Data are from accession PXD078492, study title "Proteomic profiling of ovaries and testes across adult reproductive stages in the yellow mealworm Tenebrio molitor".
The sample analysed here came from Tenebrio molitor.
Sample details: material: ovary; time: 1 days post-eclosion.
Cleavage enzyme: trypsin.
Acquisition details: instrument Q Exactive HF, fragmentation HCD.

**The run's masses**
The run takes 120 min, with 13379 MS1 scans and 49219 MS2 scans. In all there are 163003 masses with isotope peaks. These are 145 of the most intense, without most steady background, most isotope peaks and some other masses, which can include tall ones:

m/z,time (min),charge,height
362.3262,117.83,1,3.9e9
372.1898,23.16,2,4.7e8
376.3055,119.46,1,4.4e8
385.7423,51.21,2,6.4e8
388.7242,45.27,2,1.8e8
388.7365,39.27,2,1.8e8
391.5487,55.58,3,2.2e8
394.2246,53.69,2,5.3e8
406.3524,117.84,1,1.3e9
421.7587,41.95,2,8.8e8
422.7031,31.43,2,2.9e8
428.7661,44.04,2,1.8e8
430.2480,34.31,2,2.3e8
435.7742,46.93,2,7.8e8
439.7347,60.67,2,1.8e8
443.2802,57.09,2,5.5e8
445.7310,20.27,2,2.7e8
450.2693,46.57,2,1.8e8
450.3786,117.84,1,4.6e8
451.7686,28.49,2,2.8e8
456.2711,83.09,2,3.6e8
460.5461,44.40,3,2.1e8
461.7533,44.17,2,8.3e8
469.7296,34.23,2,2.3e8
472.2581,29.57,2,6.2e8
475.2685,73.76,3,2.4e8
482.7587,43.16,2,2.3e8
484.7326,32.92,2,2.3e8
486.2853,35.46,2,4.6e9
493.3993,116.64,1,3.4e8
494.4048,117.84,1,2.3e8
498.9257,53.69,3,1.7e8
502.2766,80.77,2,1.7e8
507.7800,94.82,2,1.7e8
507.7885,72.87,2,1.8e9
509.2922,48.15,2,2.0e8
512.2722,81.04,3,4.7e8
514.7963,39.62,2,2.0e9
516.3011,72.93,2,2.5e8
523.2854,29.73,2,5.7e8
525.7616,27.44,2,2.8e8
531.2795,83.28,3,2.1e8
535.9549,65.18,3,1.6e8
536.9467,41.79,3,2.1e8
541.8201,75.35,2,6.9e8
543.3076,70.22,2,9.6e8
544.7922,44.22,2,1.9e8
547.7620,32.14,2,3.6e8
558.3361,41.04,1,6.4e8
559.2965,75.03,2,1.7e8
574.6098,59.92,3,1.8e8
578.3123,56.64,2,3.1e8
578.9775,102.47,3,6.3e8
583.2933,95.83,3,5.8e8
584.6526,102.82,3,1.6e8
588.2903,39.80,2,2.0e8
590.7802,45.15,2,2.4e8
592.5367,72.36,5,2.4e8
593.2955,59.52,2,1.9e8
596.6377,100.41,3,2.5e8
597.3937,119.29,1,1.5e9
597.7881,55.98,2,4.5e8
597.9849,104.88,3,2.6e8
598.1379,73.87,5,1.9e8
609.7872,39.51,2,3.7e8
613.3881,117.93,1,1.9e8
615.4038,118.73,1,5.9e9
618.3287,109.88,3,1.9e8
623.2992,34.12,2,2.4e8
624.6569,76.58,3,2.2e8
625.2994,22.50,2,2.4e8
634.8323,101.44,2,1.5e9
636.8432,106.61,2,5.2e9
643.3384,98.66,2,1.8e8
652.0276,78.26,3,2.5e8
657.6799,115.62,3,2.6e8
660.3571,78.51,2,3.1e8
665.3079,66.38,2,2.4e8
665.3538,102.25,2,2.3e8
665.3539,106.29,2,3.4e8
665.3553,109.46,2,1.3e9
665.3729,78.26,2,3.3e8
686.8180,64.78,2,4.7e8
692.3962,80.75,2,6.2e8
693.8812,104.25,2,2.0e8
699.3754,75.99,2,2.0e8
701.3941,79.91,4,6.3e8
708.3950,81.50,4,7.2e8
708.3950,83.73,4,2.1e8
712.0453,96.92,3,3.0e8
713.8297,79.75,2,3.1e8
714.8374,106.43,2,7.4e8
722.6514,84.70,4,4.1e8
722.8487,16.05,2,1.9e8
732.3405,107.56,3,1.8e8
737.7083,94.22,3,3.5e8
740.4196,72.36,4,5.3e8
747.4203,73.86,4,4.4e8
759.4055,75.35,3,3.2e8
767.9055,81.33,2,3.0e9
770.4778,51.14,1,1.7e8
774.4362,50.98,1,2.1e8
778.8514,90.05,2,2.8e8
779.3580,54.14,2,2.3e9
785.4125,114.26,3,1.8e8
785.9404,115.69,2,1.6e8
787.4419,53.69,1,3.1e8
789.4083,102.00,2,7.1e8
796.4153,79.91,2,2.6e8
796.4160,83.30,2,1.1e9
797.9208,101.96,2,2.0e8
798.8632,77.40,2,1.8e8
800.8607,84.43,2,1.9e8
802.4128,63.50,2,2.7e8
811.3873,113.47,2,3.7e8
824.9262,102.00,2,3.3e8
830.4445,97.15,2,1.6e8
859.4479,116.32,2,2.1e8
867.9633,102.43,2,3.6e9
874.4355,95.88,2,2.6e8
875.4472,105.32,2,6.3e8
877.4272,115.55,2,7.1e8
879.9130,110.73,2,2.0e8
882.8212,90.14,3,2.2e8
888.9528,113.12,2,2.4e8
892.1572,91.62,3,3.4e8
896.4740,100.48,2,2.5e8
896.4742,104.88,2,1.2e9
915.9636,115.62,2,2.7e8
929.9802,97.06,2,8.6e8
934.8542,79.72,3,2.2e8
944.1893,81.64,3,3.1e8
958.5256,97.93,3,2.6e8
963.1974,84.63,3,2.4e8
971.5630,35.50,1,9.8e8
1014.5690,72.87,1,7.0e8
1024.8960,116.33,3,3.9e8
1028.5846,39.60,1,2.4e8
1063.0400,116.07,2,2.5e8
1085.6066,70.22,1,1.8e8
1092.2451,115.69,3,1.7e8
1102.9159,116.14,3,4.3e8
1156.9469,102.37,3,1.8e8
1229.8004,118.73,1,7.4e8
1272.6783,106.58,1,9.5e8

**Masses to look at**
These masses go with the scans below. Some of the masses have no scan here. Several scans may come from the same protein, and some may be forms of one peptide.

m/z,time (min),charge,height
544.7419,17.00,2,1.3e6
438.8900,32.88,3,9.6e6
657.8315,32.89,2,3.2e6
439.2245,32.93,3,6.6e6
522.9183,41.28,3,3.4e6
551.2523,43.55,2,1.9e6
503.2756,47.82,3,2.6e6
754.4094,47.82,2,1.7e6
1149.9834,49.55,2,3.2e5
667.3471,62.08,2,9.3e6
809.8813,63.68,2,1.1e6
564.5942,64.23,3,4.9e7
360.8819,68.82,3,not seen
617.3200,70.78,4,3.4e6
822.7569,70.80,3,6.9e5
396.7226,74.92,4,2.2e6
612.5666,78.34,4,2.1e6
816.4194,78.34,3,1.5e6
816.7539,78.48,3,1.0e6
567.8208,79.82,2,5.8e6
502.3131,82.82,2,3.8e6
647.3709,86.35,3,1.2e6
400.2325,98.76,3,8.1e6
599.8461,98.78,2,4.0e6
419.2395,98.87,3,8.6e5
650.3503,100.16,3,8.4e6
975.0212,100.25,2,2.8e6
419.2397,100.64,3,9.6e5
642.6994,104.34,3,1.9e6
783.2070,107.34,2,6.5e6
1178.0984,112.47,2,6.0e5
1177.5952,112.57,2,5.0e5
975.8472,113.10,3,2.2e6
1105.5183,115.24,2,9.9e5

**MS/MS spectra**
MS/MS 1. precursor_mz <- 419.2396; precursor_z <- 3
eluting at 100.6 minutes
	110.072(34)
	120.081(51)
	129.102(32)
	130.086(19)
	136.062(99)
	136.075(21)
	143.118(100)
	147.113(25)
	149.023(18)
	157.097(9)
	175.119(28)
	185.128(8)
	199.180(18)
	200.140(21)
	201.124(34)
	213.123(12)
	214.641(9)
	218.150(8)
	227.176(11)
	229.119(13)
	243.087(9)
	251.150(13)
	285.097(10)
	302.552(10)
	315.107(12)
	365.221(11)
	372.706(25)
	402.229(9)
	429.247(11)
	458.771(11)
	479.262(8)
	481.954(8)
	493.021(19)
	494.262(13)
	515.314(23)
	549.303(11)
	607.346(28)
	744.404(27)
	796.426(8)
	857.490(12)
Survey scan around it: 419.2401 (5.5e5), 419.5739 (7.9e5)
Best candidate: [Carbamidomethyl]-IDILHLEFAK
Assignment confidence: low, 45%
Fragment matches: 110.07 Imm-H, 120.08 Imm-F, 129.10 y1-H2O, 130.09 y1-NH3, 143.12 a1, 147.11 y1, 199.18 internal IL-CO, 200.14 y2-H2O, 201.12 y2-NH3, 218.15 y2, 227.18 internal IL, 229.12 internal DI, 251.15 internal LH, 365.22 y3, 372.71 y6^2+, 429.25 y7^2+, 479.26 internal DILH, 494.26 y4, 607.35 y5, 744.40 y6, 857.49 y7

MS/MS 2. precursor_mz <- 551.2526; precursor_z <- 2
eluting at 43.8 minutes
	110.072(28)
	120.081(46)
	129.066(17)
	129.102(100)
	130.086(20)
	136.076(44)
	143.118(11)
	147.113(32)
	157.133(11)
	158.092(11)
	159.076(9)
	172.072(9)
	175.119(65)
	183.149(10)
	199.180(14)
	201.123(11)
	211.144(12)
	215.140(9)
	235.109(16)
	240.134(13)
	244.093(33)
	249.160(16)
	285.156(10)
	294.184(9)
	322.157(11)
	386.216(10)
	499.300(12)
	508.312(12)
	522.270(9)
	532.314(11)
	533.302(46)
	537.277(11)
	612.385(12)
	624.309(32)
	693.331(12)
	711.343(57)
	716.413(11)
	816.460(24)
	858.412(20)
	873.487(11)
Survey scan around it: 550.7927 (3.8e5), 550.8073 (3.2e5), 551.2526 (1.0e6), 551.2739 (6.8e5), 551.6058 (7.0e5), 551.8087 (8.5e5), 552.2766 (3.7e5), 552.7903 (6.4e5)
Best candidate: AGDFSSFNTR
Assignment confidence: high, 99%
Fragment matches: 120.08 Imm-F, 129.07 b2, 158.09 y1-NH3, 175.12 y1, 244.09 b3, 537.28 y4, 624.31 y5, 693.33 y6-H2O, 711.34 y6, 858.41 y7

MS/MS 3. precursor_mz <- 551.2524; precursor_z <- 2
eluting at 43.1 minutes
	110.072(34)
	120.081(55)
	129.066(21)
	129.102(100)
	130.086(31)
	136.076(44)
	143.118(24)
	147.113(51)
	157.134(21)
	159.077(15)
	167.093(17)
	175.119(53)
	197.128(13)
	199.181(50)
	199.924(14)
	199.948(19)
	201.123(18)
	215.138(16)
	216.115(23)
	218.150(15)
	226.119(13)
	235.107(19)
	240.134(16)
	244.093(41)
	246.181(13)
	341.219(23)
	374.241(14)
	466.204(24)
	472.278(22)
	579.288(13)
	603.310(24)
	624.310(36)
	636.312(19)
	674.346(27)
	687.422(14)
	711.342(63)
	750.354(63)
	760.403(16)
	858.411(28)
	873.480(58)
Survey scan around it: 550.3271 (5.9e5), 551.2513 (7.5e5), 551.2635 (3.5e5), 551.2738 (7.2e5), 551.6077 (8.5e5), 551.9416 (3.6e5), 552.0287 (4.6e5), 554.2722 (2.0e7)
The same precursor as scan 2. Recurring here: scan 2's b2, b3, y1, y5, y6 and y7.
Best candidate: AGDFSSFNTR
Assignment confidence: high, 99%
Fragment matches: 120.08 Imm-F, 129.07 b2, 175.12 y1, 244.09 b3, 624.31 y5, 711.34 y6, 858.41 y7

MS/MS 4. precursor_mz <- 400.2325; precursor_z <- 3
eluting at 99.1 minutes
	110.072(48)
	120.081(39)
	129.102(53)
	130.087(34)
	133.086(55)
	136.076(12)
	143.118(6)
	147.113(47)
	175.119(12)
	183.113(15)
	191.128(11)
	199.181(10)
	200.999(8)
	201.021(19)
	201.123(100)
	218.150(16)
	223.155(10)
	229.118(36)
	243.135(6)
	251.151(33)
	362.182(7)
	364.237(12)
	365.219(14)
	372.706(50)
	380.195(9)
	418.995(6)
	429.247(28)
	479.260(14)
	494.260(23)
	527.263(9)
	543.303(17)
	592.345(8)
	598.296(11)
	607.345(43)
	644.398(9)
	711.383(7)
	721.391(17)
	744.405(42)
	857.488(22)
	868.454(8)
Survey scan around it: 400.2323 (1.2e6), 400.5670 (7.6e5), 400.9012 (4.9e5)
Best candidate: IDILHLEFAK
Assignment confidence: high, 99%
Fragment matches: 110.07 Imm-H, 120.08 Imm-F, 129.10 y1-H2O, 130.09 y1-NH3, 147.11 y1, 183.11 y3^2+, 201.12 a2, 218.15 y2, 223.16 internal LH-CO, 229.12 b2, 243.14 internal LE, 251.15 internal LH, 362.18 internal HLE-H2O, 364.24 internal ILH, 365.22 y3, 372.71 y6^2+, 380.20 internal HLE, 429.25 y7^2+, 479.26 internal DILH, 494.26 y4, 527.26 internal HLEF, 543.30 y9^2+, 592.35 b5, 607.35 y5, 744.41 y6, 857.49 y7

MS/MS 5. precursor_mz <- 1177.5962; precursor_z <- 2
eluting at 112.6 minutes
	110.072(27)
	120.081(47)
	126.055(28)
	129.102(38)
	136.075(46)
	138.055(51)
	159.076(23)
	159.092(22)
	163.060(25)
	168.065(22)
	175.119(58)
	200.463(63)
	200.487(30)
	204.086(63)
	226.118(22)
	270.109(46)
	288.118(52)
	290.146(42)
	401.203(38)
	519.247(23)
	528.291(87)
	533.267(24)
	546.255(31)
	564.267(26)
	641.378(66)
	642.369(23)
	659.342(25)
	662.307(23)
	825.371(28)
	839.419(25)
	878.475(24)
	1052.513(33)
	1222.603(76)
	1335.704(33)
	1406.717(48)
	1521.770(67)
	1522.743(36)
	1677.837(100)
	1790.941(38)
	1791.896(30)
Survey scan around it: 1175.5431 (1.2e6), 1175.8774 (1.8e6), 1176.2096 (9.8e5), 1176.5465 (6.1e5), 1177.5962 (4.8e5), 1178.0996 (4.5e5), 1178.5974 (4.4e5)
Best candidate: GTELYLGVDALGLNIYEKDDR
Assignment confidence: high, 99%
Fragment matches: 136.08 Imm-Y, 159.08 b2, 175.12 y1, 270.11 b3-H2O, 288.12 b3, 290.15 y2, 401.20 b4, 533.27 y4, 546.26 b5-H2O, 564.27 b5, 659.34 b6-H2O, 662.31 y5, 825.37 y6, 839.42 y15^2+, 1052.51 y8, 1222.60 y10, 1335.70 y11, 1406.72 y12, 1521.77 y13, 1677.84 y15, 1790.94 y16

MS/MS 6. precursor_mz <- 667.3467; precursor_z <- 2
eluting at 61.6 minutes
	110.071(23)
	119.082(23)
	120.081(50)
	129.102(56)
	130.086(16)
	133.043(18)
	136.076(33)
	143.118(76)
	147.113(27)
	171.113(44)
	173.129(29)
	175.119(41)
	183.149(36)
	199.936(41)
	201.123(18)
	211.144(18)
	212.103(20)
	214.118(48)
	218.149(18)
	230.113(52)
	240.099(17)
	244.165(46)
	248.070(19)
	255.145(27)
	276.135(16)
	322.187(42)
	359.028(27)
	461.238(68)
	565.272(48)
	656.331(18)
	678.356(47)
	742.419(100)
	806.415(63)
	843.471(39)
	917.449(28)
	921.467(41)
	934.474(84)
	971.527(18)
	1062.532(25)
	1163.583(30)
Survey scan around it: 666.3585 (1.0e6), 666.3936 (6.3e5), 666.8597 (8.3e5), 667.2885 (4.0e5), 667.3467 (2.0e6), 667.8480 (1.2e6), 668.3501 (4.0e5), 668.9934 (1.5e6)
Best candidate: GITQQQLNEFR
Assignment confidence: high, 99%
Fragment matches: 120.08 Imm-F, 143.12 a2, 171.11 b2, 175.12 y1, 212.10 internal TQ-H2O, 230.11 internal TQ, 244.17 a3, 322.19 y2, 565.27 y4, 656.33 b6, 678.36 y5, 806.42 y6, 917.45 y7-NH3, 934.47 y7, 1062.53 y8, 1163.58 y9

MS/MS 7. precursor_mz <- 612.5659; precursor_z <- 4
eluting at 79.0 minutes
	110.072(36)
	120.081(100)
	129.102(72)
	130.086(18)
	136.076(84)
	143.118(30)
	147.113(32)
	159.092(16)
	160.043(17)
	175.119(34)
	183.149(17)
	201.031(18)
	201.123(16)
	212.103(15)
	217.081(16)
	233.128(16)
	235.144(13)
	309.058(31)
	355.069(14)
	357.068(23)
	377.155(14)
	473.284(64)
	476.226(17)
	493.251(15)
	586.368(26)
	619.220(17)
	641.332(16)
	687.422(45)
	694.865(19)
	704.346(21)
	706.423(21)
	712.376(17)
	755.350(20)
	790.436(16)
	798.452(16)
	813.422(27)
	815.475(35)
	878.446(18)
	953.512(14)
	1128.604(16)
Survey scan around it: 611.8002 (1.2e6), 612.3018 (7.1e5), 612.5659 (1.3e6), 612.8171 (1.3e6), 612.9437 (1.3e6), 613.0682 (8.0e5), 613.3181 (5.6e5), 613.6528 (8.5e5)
Best candidate: QHQVPGGLQNPYTTLTAHDLTR
Assignment confidence: fairly high, 90%
Fragment matches: 110.07 Imm-H, 136.08 Imm-Y, 175.12 y1, 212.10 internal PGG, 377.16 b3-NH3, 476.23 b4-NH3, 493.25 b4, 641.33 y5, 694.87 y12^2+, 704.35 b7, 712.38 y6, 813.42 y7, 1128.60 y10

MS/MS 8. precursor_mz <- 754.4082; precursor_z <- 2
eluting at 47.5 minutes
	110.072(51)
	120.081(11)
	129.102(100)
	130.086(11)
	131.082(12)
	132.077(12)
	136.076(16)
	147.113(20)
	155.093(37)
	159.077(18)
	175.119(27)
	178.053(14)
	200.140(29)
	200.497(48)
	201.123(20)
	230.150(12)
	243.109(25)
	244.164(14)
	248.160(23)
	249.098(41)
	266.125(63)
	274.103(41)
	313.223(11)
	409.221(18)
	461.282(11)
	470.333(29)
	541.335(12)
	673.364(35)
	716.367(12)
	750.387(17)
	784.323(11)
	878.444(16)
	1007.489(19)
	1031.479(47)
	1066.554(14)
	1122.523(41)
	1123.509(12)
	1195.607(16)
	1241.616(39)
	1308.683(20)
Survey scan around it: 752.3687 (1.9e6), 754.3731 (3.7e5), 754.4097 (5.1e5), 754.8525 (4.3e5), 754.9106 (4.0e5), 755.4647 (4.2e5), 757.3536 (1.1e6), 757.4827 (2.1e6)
Best candidate: AKLETNFNTLQTK
Assignment confidence: fairly high, 90%
Fragment matches: 120.08 Imm-F, 129.10 y1-H2O, 130.09 y1-NH3, 147.11 y1, 200.14 b2, 230.15 y2-H2O, 248.16 y2, 313.22 b3, 1066.55 y9, 1195.61 y10, 1308.68 y11

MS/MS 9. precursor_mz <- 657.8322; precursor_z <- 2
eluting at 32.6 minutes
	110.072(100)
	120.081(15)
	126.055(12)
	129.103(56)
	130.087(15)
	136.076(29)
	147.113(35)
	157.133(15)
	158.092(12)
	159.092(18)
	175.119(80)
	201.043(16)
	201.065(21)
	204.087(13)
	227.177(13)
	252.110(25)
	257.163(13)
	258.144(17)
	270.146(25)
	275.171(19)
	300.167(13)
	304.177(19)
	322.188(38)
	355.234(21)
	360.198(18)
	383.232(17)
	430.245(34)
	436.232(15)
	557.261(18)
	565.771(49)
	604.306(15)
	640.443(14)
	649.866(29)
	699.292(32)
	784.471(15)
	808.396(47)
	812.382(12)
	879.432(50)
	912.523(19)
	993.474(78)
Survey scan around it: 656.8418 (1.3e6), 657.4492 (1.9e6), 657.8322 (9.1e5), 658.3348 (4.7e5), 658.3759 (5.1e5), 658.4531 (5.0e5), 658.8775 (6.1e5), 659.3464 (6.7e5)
Best candidate: ALHNAGFLSNDR
Assignment confidence: high, 99%
Fragment matches: 110.07 Imm-H, 120.08 Imm-F, 157.13 a2, 158.09 y1-NH3, 175.12 y1, 252.11 internal HN, 304.18 b3-H2O, 322.19 b3, 436.23 b4, 557.26 y10-NH3^2+, 565.77 y10^2+, 604.31 y5, 808.40 y7, 879.43 y8, 993.47 y9

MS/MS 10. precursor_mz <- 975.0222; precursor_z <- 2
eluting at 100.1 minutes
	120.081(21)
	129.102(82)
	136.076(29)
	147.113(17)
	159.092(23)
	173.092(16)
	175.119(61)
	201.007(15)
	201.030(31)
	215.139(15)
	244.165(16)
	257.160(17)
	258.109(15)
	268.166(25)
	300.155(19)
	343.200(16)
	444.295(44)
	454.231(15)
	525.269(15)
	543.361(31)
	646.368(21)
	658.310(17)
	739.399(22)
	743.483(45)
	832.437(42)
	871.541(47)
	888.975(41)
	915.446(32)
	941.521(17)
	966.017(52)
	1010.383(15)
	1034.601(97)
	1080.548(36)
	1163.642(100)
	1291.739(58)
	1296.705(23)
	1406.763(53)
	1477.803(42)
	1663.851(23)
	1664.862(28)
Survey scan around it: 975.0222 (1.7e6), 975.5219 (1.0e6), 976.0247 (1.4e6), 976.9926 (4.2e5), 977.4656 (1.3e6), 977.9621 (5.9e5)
Best candidate: ATLGEADKEYQSIVGLVR
Assignment confidence: high, 99%
Fragment matches: 136.08 Imm-Y, 173.09 b2, 175.12 y1, 215.14 internal TL, 257.16 y2-NH3, 258.11 internal GEA, 268.17 b3-H2O, 300.16 internal LGE, 343.20 b4, 444.30 y4, 454.23 b5-H2O, 525.27 b6-H2O, 543.36 y5, 646.37 y11^2+, 658.31 b7, 739.40 y13^2+, 743.48 y7, 832.44 y15^2+, 871.54 y8, 888.98 y16^2+, 915.45 b9, 966.02 precursor-H2O^2+, 1034.60 y9, 1163.64 y10, 1291.74 y11, 1406.76 y12, 1477.80 y13, 1663.85 y15, 1664.86 y15 iso1

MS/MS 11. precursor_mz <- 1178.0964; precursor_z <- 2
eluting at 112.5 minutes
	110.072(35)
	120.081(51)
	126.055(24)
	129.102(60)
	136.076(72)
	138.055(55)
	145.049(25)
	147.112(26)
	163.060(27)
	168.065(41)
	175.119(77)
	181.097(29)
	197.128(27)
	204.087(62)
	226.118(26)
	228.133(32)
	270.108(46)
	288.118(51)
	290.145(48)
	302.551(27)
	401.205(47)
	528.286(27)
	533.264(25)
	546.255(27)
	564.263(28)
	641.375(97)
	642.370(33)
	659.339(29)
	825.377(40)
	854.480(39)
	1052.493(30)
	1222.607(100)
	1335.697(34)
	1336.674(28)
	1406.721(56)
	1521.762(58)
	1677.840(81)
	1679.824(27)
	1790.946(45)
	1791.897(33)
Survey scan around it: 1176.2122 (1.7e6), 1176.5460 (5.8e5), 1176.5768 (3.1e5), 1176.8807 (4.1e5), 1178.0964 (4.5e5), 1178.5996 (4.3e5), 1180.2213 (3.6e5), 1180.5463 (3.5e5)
Best candidate: GTELYLGVDALGLNIYEKDDR as its M+1 isotope
Assignment confidence: high, 99%
Fragment matches: 136.08 Imm-Y, 175.12 y1, 228.13 internal LN, 270.11 b3-H2O, 288.12 b3, 290.15 y2, 401.21 b4, 533.26 y4, 546.26 b5-H2O, 564.26 b5, 659.34 b6-H2O, 825.38 y6, 1052.49 y8, 1222.61 y10, 1335.70 y11, 1406.72 y12, 1521.76 y13, 1677.84 y15, 1790.95 y16

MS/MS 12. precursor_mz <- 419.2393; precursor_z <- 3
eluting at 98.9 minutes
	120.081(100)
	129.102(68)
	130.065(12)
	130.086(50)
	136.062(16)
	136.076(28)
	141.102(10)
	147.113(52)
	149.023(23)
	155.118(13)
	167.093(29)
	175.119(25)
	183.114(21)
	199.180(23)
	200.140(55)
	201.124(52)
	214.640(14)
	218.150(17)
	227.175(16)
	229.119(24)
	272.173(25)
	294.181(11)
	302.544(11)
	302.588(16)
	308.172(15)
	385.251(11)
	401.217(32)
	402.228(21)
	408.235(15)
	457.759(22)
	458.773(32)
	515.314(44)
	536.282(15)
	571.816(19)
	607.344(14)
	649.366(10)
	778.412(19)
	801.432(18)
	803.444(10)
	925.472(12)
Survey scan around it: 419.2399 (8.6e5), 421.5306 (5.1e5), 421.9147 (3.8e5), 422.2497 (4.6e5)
Relative to scan 4, this peptide measures about 57.02 Da heavier. The peaks in common include that scan's b2, y1, y2, y3^2+ and y5. Shifted by that mass, divided by the ion's charge: scan 4's b5 to 649.37, y6 to 801.43, y6^2+ to 401.22, y7^2+ to 457.76, y9^2+ to 571.82.
Best candidate: IDILH[Carbamidomethyl]LEFAK
Assignment confidence: fairly high, 90%
Fragment matches: 120.08 Imm-F, 129.10 y1-H2O, 130.09 y1-NH3, 147.11 y1, 183.11 y3^2+, 199.18 internal IL-CO, 200.14 y2-H2O, 201.12 a2, 218.15 y2, 227.18 internal IL, 229.12 b2, 308.17 internal LH[Carbamidomethyl], 401.22 y6^2+, 457.76 y7^2+, 536.28 internal DILH[Carbamidomethyl], 571.82 y9^2+, 607.34 y5, 649.37 b5, 801.43 y6

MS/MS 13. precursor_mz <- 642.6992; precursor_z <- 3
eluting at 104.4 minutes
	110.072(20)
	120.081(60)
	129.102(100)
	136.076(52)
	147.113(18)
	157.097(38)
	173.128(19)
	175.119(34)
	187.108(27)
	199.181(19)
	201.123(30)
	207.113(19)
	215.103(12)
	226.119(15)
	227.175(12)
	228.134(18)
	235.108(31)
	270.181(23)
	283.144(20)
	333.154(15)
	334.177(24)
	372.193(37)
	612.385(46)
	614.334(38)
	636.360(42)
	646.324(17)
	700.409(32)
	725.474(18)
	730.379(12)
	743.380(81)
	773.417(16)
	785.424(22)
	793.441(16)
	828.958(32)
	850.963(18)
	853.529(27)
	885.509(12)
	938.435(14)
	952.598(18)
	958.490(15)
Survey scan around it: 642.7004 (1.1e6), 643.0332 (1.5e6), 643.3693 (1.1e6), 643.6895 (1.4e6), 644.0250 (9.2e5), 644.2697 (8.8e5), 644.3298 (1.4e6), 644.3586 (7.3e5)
Best candidate: [Carbamyl]-ILAADKPYILPDELRR
Assignment confidence: low, 40%
Fragment matches: 129.10 a1, 136.08 Imm-Y, 157.10 b1, 175.12 y1, 270.18 b2, 636.36 y10^2+, 700.41 y11^2+, 785.42 y6, 793.44 y13^2+, 828.96 y14^2+, 885.51 y15^2+

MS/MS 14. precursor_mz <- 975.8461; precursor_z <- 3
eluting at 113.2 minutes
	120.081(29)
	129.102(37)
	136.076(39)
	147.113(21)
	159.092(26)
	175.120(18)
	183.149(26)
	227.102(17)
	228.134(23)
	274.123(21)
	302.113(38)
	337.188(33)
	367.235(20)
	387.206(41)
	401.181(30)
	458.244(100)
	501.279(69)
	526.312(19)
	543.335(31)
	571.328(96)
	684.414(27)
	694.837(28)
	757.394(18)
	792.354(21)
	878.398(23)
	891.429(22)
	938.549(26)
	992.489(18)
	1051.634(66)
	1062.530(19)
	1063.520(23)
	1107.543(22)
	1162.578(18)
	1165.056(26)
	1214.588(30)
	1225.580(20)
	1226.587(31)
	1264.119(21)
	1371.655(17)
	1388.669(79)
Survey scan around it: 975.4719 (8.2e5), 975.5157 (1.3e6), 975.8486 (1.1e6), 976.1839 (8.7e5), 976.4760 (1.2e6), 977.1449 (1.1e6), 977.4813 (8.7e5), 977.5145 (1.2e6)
Best candidate: KANLQIGNVLPIGSMPEGTIVC[Carbamidomethyl]NLEEK as its M+1 isotope
Assignment confidence: fairly high, 90%
Fragment matches: 129.10 y1-H2O, 147.11 y1, 526.31 b10^2+, 694.84 y12^2+, 792.35 y6, 891.43 y7, 938.55 b9, 1051.63 b10, 1162.58 y10, 1371.66 y12-NH3, 1388.67 y12

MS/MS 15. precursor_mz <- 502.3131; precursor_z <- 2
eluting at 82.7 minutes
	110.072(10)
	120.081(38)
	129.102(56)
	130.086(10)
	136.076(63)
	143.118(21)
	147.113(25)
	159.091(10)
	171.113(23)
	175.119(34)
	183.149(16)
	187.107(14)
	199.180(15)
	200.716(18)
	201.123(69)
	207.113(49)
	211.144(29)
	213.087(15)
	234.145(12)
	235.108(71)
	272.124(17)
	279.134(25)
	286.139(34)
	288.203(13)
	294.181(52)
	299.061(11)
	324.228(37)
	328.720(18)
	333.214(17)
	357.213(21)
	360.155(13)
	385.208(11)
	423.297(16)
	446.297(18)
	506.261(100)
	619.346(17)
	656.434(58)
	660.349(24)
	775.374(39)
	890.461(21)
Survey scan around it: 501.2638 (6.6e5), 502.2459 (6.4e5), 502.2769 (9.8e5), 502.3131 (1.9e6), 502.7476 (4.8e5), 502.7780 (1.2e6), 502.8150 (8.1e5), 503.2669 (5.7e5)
Best candidate: YAIPIIVSK
Assignment confidence: high, 99%
Fragment matches: 129.10 y1-H2O, 130.09 y1-NH3, 136.08 Imm-Y, 147.11 y1, 207.11 a2, 234.15 y2, 235.11 b2, 324.23 internal IPI, 328.72 y6^2+, 333.21 y3, 423.30 internal PIIV, 446.30 y4, 656.43 y6
Likely also present: LGDVIPDFK (2+, m/z 502.28): 171.11 b2, 286.14 b3, 294.18 y2, 385.21 b4, 506.26 y4, 619.35 y5, 890.46 y8

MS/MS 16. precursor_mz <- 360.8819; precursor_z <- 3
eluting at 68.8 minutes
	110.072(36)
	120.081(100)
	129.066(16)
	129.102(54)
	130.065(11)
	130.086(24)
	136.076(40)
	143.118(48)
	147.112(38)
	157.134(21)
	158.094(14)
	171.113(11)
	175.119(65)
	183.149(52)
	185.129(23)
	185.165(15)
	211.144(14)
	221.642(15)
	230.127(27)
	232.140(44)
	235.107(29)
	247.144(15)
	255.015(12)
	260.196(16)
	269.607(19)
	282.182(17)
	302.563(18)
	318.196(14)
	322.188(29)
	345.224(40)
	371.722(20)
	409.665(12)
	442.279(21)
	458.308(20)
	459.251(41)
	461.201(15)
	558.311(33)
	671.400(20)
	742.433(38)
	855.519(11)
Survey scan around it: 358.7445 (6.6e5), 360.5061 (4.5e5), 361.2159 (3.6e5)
Best candidate: GAPLALVHFR
Assignment confidence: high, 99%
Fragment matches: 110.07 Imm-H, 120.08 Imm-F, 129.07 b2, 157.13 internal LA-CO, 158.09 y1-NH3, 175.12 y1, 183.15 internal PL-CO, 185.13 internal LA, 211.14 internal PL, 230.13 y3^2+, 282.18 internal APL, 318.20 y8^3+, 322.19 y2, 371.72 y6^2+, 459.25 y3, 558.31 y4, 671.40 y5, 742.43 y6, 855.52 y7

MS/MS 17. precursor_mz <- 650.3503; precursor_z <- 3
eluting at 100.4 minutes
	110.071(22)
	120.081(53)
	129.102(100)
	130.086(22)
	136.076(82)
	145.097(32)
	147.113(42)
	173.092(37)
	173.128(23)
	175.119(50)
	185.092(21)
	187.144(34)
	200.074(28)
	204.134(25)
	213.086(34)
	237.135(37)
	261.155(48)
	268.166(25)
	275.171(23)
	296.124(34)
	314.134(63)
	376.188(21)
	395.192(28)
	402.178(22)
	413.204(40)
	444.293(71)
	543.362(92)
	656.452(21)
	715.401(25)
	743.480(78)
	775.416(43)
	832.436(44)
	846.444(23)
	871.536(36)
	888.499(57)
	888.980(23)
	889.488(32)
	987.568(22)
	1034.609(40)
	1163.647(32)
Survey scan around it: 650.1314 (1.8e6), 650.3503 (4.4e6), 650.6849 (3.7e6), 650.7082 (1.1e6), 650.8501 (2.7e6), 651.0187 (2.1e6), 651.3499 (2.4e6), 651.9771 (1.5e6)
The same neutral mass as scan 10, in a different charge state and at about the same time. Shared peaks include scan 10's y4, y5, y7, y8, y9, y10, y15^2+ and y16^2+.
Best candidate: ATLGEADKEYQSIVGLVR
Assignment confidence: high, 99%
Fragment matches: 136.08 Imm-Y, 145.10 a2, 173.09 b2, 175.12 y1, 268.17 b3-H2O, 444.29 y4, 543.36 y5, 656.45 y6, 743.48 y7, 832.44 y15^2+, 871.54 y8, 888.98 y16^2+, 889.49 y16^2+ iso1, 1034.61 y9, 1163.65 y10

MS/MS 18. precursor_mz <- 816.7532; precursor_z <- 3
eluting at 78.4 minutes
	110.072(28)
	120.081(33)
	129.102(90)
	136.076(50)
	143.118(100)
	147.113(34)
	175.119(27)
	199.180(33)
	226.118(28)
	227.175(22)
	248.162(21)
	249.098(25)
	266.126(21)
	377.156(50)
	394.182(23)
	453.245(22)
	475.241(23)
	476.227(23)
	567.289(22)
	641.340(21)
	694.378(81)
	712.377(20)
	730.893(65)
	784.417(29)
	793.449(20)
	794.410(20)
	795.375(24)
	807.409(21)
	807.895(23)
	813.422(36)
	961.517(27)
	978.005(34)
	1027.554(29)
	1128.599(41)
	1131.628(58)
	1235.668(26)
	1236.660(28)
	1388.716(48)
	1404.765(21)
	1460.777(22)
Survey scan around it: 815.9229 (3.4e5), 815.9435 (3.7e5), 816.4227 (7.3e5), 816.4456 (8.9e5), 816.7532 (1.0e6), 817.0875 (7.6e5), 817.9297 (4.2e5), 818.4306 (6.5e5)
Best candidate: QHQVPGGLQNPYTTLTAHDLTR as its M+1 isotope
Assignment confidence: fairly high, 90%
Fragment matches: 110.07 Imm-H, 136.08 Imm-Y, 175.12 y1, 249.10 b2-NH3, 266.13 b2, 377.16 b3-NH3, 394.18 b3, 453.25 internal LQNP, 475.24 b4-H2O, 476.23 b4-NH3, 567.29 internal PGGLQN, 641.34 y5, 712.38 y6, 807.41 y14-NH3^2+, 813.42 y7, 978.01 y18^2+, 1027.55 y9, 1128.60 y10, 1388.72 y12

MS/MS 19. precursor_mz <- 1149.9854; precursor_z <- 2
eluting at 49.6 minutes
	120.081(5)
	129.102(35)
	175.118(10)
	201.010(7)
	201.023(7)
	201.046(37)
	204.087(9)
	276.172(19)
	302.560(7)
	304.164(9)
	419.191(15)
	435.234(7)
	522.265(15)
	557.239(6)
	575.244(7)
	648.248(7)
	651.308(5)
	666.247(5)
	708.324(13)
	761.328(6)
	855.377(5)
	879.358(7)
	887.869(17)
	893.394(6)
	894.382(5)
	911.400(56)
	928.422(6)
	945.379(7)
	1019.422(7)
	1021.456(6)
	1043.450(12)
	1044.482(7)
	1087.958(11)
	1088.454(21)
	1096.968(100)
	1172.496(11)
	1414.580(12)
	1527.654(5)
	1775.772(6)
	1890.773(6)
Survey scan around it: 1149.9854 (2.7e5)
Best candidate: unassigned

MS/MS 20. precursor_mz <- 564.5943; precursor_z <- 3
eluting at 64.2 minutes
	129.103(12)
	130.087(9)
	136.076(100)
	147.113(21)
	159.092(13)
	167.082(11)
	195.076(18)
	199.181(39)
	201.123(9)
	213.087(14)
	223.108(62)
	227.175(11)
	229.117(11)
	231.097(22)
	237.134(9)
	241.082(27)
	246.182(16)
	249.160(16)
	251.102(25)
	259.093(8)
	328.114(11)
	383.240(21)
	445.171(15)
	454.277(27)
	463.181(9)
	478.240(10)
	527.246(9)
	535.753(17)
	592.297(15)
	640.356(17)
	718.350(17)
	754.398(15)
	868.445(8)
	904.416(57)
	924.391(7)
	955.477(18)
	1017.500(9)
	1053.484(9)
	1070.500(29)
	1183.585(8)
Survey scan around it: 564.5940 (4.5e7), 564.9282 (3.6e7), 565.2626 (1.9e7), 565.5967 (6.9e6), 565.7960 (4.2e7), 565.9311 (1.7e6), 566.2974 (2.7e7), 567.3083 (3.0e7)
Best candidate: no peptide assigned

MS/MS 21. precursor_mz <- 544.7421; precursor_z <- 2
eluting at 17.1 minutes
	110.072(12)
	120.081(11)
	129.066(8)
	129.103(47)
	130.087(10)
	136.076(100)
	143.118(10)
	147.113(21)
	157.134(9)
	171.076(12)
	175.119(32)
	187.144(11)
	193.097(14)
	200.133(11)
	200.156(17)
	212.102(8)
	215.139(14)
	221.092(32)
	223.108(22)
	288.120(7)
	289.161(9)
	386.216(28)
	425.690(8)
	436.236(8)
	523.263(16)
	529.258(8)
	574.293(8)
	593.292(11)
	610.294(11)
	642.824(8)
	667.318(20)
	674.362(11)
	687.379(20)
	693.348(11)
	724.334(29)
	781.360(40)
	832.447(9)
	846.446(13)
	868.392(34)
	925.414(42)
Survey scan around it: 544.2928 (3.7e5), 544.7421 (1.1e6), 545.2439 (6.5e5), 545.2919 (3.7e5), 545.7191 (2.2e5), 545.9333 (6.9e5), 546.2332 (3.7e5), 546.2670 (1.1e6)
Best candidate: YGSGGGSSFGGR
Assignment confidence: high, 99%
Fragment matches: 120.08 Imm-F, 136.08 Imm-Y, 175.12 y1, 193.10 a2, 221.09 b2, 289.16 y3, 425.69 y10-H2O^2+, 523.26 y5, 610.29 y6, 667.32 y7, 724.33 y8, 781.36 y9, 868.39 y10, 925.41 y11

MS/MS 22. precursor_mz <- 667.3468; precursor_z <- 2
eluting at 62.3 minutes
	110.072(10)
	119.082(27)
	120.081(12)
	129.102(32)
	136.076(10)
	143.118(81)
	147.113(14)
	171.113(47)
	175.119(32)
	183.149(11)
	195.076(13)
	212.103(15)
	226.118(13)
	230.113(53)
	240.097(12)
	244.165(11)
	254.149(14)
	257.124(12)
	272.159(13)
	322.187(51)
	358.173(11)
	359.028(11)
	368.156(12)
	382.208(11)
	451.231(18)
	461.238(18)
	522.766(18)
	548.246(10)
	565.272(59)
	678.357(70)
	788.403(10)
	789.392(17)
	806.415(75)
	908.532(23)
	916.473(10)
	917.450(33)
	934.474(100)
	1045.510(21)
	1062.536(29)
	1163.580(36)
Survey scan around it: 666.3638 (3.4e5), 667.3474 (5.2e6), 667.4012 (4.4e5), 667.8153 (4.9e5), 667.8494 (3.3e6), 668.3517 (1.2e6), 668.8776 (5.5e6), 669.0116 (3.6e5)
Same precursor as scan 6. The peaks in common include that scan's y1, y2, y4, y5, y6, y7, y8 and y9.
Best candidate: GITQQQLNEFR
Assignment confidence: high, 99%
Fragment matches: 120.08 Imm-F, 143.12 a2, 171.11 b2, 175.12 y1, 212.10 internal TQ-H2O, 230.11 internal TQ, 244.17 a3, 254.15 b3-H2O, 257.12 internal QQ, 272.16 b3, 322.19 y2, 358.17 internal TQQ, 382.21 b4-H2O, 451.23 y3, 522.77 y8-H2O^2+, 548.25 y4-NH3, 565.27 y4, 678.36 y5, 788.40 y6-H2O, 789.39 y6-NH3, 806.42 y6, 917.45 y7-NH3, 934.47 y7, 1045.51 y8-NH3, 1062.54 y8, 1163.58 y9

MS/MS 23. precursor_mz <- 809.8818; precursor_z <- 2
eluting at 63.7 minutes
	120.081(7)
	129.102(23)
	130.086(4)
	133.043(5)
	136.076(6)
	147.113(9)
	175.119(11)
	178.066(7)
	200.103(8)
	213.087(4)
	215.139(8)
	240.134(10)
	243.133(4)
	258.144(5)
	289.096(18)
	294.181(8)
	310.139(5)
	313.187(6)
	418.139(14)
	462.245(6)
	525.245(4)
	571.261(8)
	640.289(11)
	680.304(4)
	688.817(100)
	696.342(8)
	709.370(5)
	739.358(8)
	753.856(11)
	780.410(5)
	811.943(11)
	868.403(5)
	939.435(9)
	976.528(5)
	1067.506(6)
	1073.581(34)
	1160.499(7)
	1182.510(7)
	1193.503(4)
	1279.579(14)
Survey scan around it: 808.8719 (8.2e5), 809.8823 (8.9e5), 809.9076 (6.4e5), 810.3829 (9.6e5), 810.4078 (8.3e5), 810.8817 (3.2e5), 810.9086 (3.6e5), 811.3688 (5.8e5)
Best candidate: ELPPDQAEYC[Carbamidomethyl]IQR
Assignment confidence: high, 99%
Fragment matches: 133.04 Imm-C(cam), 136.08 Imm-Y, 175.12 y1, 200.10 internal QA, 213.09 internal PD, 215.14 a2, 243.13 b2, 310.14 internal PPD, 525.25 y8-H2O^2+, 640.29 y10^2+, 680.30 y11-NH3^2+, 688.82 y11^2+, 739.36 y5, 868.40 y6, 939.44 y7, 1067.51 y8, 1182.51 y9, 1279.58 y10

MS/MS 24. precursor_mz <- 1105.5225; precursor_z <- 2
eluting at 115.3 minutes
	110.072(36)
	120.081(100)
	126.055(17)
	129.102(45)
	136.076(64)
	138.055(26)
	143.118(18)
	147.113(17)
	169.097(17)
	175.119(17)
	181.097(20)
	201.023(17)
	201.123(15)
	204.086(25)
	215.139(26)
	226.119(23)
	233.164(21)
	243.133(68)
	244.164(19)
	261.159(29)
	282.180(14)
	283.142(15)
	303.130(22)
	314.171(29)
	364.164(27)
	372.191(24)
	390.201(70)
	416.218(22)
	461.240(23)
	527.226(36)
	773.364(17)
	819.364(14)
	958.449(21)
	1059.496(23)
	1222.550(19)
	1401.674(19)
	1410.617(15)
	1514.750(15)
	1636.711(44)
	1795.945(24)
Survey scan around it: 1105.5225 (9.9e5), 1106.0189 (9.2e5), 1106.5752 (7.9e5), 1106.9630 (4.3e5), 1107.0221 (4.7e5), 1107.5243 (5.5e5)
Best candidate: ELFIAPEGMYTGQFVYC[Carbamidomethyl]GK
Assignment confidence: high, 99%
Fragment matches: 120.08 Imm-F, 129.10 y1-H2O, 136.08 Imm-Y, 147.11 y1, 169.10 internal AP, 215.14 a2, 233.16 internal LF-CO, 243.13 b2, 261.16 internal LF, 282.18 internal IAP, 364.16 y3, 372.19 b3-H2O, 390.20 b3, 527.23 y4, 773.36 y6, 958.45 y8, 1059.50 y9, 1222.55 y10, 1410.62 y12, 1636.71 y14

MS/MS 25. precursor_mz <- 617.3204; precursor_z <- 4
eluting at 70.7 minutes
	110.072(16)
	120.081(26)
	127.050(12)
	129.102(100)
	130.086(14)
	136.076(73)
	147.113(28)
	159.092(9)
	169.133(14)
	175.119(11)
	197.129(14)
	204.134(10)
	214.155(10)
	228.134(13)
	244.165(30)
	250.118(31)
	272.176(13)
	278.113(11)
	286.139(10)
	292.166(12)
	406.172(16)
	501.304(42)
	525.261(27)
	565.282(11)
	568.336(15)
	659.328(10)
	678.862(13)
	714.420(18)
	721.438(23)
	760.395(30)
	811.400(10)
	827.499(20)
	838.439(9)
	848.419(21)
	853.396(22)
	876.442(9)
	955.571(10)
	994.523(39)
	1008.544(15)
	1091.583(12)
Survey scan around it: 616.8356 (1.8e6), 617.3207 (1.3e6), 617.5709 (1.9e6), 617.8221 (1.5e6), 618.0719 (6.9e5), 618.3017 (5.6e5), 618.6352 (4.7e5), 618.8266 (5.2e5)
Best candidate: LKEYEQGVYAYKPHIEELEK
Assignment confidence: fairly high, 90%
Fragment matches: 110.07 Imm-H, 129.10 y1-H2O, 130.09 y1-NH3, 136.08 Imm-Y, 147.11 y1, 678.86 y11^2+, 838.44 y14^2+, 848.42 b7, 994.52 y8
Likely also present: NYQINVPLSGK (2+, m/z 616.84): 204.13 y2, 278.11 b2, 406.17 b3, 501.30 y5, 714.42 y7, 827.50 y8

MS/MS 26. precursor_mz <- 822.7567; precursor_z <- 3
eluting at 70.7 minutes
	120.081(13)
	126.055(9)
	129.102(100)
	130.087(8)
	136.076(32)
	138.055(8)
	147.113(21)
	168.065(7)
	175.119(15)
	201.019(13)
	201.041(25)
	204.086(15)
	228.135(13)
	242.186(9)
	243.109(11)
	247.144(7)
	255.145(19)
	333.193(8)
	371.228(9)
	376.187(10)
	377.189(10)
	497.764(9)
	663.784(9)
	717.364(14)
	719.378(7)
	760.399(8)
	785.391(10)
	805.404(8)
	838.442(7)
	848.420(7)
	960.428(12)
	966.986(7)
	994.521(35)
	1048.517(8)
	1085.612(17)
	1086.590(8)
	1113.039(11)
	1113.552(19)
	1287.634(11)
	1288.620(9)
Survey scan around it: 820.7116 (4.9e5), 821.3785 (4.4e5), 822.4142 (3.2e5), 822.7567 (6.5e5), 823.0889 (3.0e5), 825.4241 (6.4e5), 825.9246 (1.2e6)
The same neutral mass as scan 25, at another charge and at about the same time. Shared peaks include that scan's b7, y1, y8 and y14^2+.
Best candidate: LKEYEQGVYAYKPHIEELEK
Assignment confidence: fairly high, 90%
Fragment matches: 129.10 y1-H2O, 130.09 y1-NH3, 136.08 Imm-Y, 147.11 y1, 242.19 b2, 371.23 b3, 497.76 y8^2+, 760.40 y6, 785.39 b13^2+, 838.44 y14^2+, 848.42 b7, 966.99 y16^2+, 994.52 y8, 1048.52 y17^2+, 1113.04 y18^2+

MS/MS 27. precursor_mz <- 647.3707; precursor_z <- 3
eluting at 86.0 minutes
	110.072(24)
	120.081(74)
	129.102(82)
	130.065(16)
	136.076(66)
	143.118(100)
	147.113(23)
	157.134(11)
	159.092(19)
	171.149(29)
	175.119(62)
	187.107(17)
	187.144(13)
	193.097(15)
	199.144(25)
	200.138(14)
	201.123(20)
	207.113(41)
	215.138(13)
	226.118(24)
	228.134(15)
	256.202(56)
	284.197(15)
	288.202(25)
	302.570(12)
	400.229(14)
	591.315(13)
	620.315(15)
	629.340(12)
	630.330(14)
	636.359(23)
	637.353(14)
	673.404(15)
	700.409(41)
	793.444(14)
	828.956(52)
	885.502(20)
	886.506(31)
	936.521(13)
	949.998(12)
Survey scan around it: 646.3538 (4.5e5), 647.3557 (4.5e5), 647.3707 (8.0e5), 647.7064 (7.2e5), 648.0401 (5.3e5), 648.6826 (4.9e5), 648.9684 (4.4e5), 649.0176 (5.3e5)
Best candidate: [Carbamidomethyl]-ILAADKPYILPDELRR
Assignment confidence: very low, 35%
Fragment matches: 136.08 Imm-Y, 143.12 a1, 175.12 y1, 256.20 a2, 284.20 b2, 636.36 y10^2+, 700.41 y11^2+, 793.44 y13^2+, 828.96 y14^2+, 885.50 y15^2+

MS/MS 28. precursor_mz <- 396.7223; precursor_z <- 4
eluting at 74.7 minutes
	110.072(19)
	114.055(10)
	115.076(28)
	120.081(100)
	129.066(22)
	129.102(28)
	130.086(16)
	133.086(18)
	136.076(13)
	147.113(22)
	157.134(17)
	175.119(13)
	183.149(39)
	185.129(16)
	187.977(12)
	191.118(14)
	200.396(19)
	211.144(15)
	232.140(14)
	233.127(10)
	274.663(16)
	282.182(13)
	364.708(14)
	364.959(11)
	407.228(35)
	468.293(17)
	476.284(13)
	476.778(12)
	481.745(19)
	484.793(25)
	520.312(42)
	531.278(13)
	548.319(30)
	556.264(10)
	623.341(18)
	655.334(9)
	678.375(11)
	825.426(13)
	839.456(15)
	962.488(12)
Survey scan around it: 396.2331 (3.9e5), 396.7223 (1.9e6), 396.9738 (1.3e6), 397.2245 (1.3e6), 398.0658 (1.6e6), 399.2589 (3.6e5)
Against scan 16, this peptide measures about 503.24 Da heavier. Shared peaks include scan 16's b2. Moved by the same mass, divided by the ion's charge: that scan's y2 to 825.43 (y6 here), y3 to 962.49 (y7 here), y3^2+ to 481.75 (y7^2+ here), y6^2+ to 623.34 (y10^2+ here).
Best candidate: GAPLALVHFRDPYK
Assignment confidence: high, 99%
Fragment matches: 110.07 Imm-H, 120.08 Imm-F, 129.07 b2, 129.10 y1-H2O, 130.09 y1-NH3, 136.08 Imm-Y, 147.11 y1, 282.18 internal APL, 364.71 y12^4+, 364.96 y12^4+ iso1, 407.23 y3, 481.75 y7^2+, 531.28 y8^2+, 556.26 internal HFRD, 623.34 y10^2+, 825.43 y6, 962.49 y7

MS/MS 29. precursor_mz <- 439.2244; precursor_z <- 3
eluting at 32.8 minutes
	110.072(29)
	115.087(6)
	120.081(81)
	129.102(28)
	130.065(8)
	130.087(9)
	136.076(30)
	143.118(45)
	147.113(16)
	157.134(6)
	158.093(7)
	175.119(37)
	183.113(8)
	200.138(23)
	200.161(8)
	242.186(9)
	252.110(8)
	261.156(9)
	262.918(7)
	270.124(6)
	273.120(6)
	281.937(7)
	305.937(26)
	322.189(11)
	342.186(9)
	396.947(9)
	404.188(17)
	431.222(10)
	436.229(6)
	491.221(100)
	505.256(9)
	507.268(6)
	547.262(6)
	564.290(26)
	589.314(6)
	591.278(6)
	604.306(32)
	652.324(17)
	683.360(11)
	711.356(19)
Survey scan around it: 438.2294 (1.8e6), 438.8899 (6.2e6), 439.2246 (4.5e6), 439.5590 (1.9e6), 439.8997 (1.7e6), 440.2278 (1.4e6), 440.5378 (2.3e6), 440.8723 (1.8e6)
Best candidate: ALHNAGFLSNDR as its M+1 isotope
Assignment confidence: high, 99%
Fragment matches: 110.07 Imm-H, 120.08 Imm-F, 157.13 a2, 158.09 y1-NH3, 175.12 y1, 252.11 internal HN, 273.12 y2-NH3, 322.19 b3, 404.19 y3, 436.23 b4, 491.22 y4, 507.27 b5, 547.26 b6-NH3, 564.29 b6, 604.31 y5, 683.36 a7, 711.36 b7

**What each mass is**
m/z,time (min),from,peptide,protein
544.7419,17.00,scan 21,YGSGGGSSFGGR,Large ribosomal subunit protein uL2 (A0A8J6HD73)
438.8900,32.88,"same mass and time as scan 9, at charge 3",ALHNAGFLSNDR,FERM domain-containing protein (A0A8J6HJD9)
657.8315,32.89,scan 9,ALHNAGFLSNDR,FERM domain-containing protein (A0A8J6HJD9)
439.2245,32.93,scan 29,ALHNAGFLSNDR as its M+1 isotope,FERM domain-containing protein (A0A8J6HJD9)
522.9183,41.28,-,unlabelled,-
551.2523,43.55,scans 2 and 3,AGDFSSFNTR,Large ribosomal subunit protein uL2 (A0A8J6HD73)
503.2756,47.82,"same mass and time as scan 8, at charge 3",AKLETNFNTLQTK,"Alpha-actinin, sarcomeric (A0A8J6LF96)"
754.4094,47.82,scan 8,AKLETNFNTLQTK,"Alpha-actinin, sarcomeric (A0A8J6LF96)"
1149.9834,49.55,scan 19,unlabelled,-
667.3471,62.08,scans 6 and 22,GITQQQLNEFR,"Alpha-actinin, sarcomeric (A0A8J6LF96)"
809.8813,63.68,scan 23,ELPPDQAEYC[Carbamidomethyl]IQR,"Alpha-actinin, sarcomeric (A0A8J6LF96)"
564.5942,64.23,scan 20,unlabelled,-
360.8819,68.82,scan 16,GAPLALVHFR,Large ribosomal subunit protein uL2 (A0A8J6HD73)
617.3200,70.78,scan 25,LKEYEQGVYAYKPHIEELEK,"Alpha-actinin, sarcomeric (A0A8J6LF96)"
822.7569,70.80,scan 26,LKEYEQGVYAYKPHIEELEK,"Alpha-actinin, sarcomeric (A0A8J6LF96)"
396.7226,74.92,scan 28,GAPLALVHFRDPYK,Large ribosomal subunit protein uL2 (A0A8J6HD73)
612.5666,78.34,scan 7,QHQVPGGLQNPYTTLTAHDLTR,"Alpha-actinin, sarcomeric (A0A8J6LF96)"
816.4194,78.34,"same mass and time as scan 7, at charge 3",QHQVPGGLQNPYTTLTAHDLTR,"Alpha-actinin, sarcomeric (A0A8J6LF96)"
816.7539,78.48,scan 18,QHQVPGGLQNPYTTLTAHDLTR as its M+1 isotope,"Alpha-actinin, sarcomeric (A0A8J6LF96)"
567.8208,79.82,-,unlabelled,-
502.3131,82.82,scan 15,YAIPIIVSK,Large ribosomal subunit protein uL2 (A0A8J6HD73)
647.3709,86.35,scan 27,[Carbamidomethyl]-ILAADKPYILPDELRR (only a guess),"Alpha-actinin, sarcomeric (A0A8J6LF96), if the peptide is right"
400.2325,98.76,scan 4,IDILHLEFAK,"Alpha-actinin, sarcomeric (A0A8J6LF96)"
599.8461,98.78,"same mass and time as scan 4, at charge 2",IDILHLEFAK,"Alpha-actinin, sarcomeric (A0A8J6LF96)"
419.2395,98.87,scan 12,IDILH[Carbamidomethyl]LEFAK,"Alpha-actinin, sarcomeric (A0A8J6LF96)"
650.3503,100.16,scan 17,ATLGEADKEYQSIVGLVR,"Alpha-actinin, sarcomeric (A0A8J6LF96)"
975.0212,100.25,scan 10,ATLGEADKEYQSIVGLVR,"Alpha-actinin, sarcomeric (A0A8J6LF96)"
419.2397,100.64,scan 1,[Carbamidomethyl]-IDILHLEFAK (only a guess),"Alpha-actinin, sarcomeric (A0A8J6LF96), if the peptide is right"
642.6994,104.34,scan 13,[Carbamyl]-ILAADKPYILPDELRR (only a guess),"Alpha-actinin, sarcomeric (A0A8J6LF96), if the peptide is right"
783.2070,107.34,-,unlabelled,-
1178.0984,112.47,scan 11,GTELYLGVDALGLNIYEKDDR as its M+1 isotope,FERM domain-containing protein (A0A8J6HJD9)
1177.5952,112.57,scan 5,GTELYLGVDALGLNIYEKDDR,FERM domain-containing protein (A0A8J6HJD9)
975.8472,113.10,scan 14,KANLQIGNVLPIGSMPEGTIVC[Carbamidomethyl]NLEEK as its M+1 isotope,Large ribosomal subunit protein uL2 (A0A8J6HD73)
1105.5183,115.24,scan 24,ELFIAPEGMYTGQFVYC[Carbamidomethyl]GK,Large ribosomal subunit protein uL2 (A0A8J6HD73)

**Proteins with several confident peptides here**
- Scans 2, 3, 14, 15, 16, 21, 24 and 28: 7 peptides of Large ribosomal subunit protein uL2 (GEV33_010484, A0A8J6HD73). These scans cover residues 55-68, 74-119, 344-353, 562-570 and 944-955 of its 1505 residues.
- Scans 4, 6, 7, 8, 10, 12, 17, 18, 22, 23, 25 and 26: 7 peptides of Alpha-actinin, sarcomeric (GEV33_004928, A0A8J6LF96). These scans cover residues 1278-1290, 1453-1462, 1502-1519, 1527-1548, 1617-1636, 1688-1698 and 1797-1809 of its 1838 residues. Scans 1, 13 and 27 may belong here too.
- Scans 5, 9, 11 and 29: 2 peptides of FERM domain-containing protein (GEV33_008108, A0A8J6HJD9). These scans cover residues 183-194 and 256-276 of its 276 residues.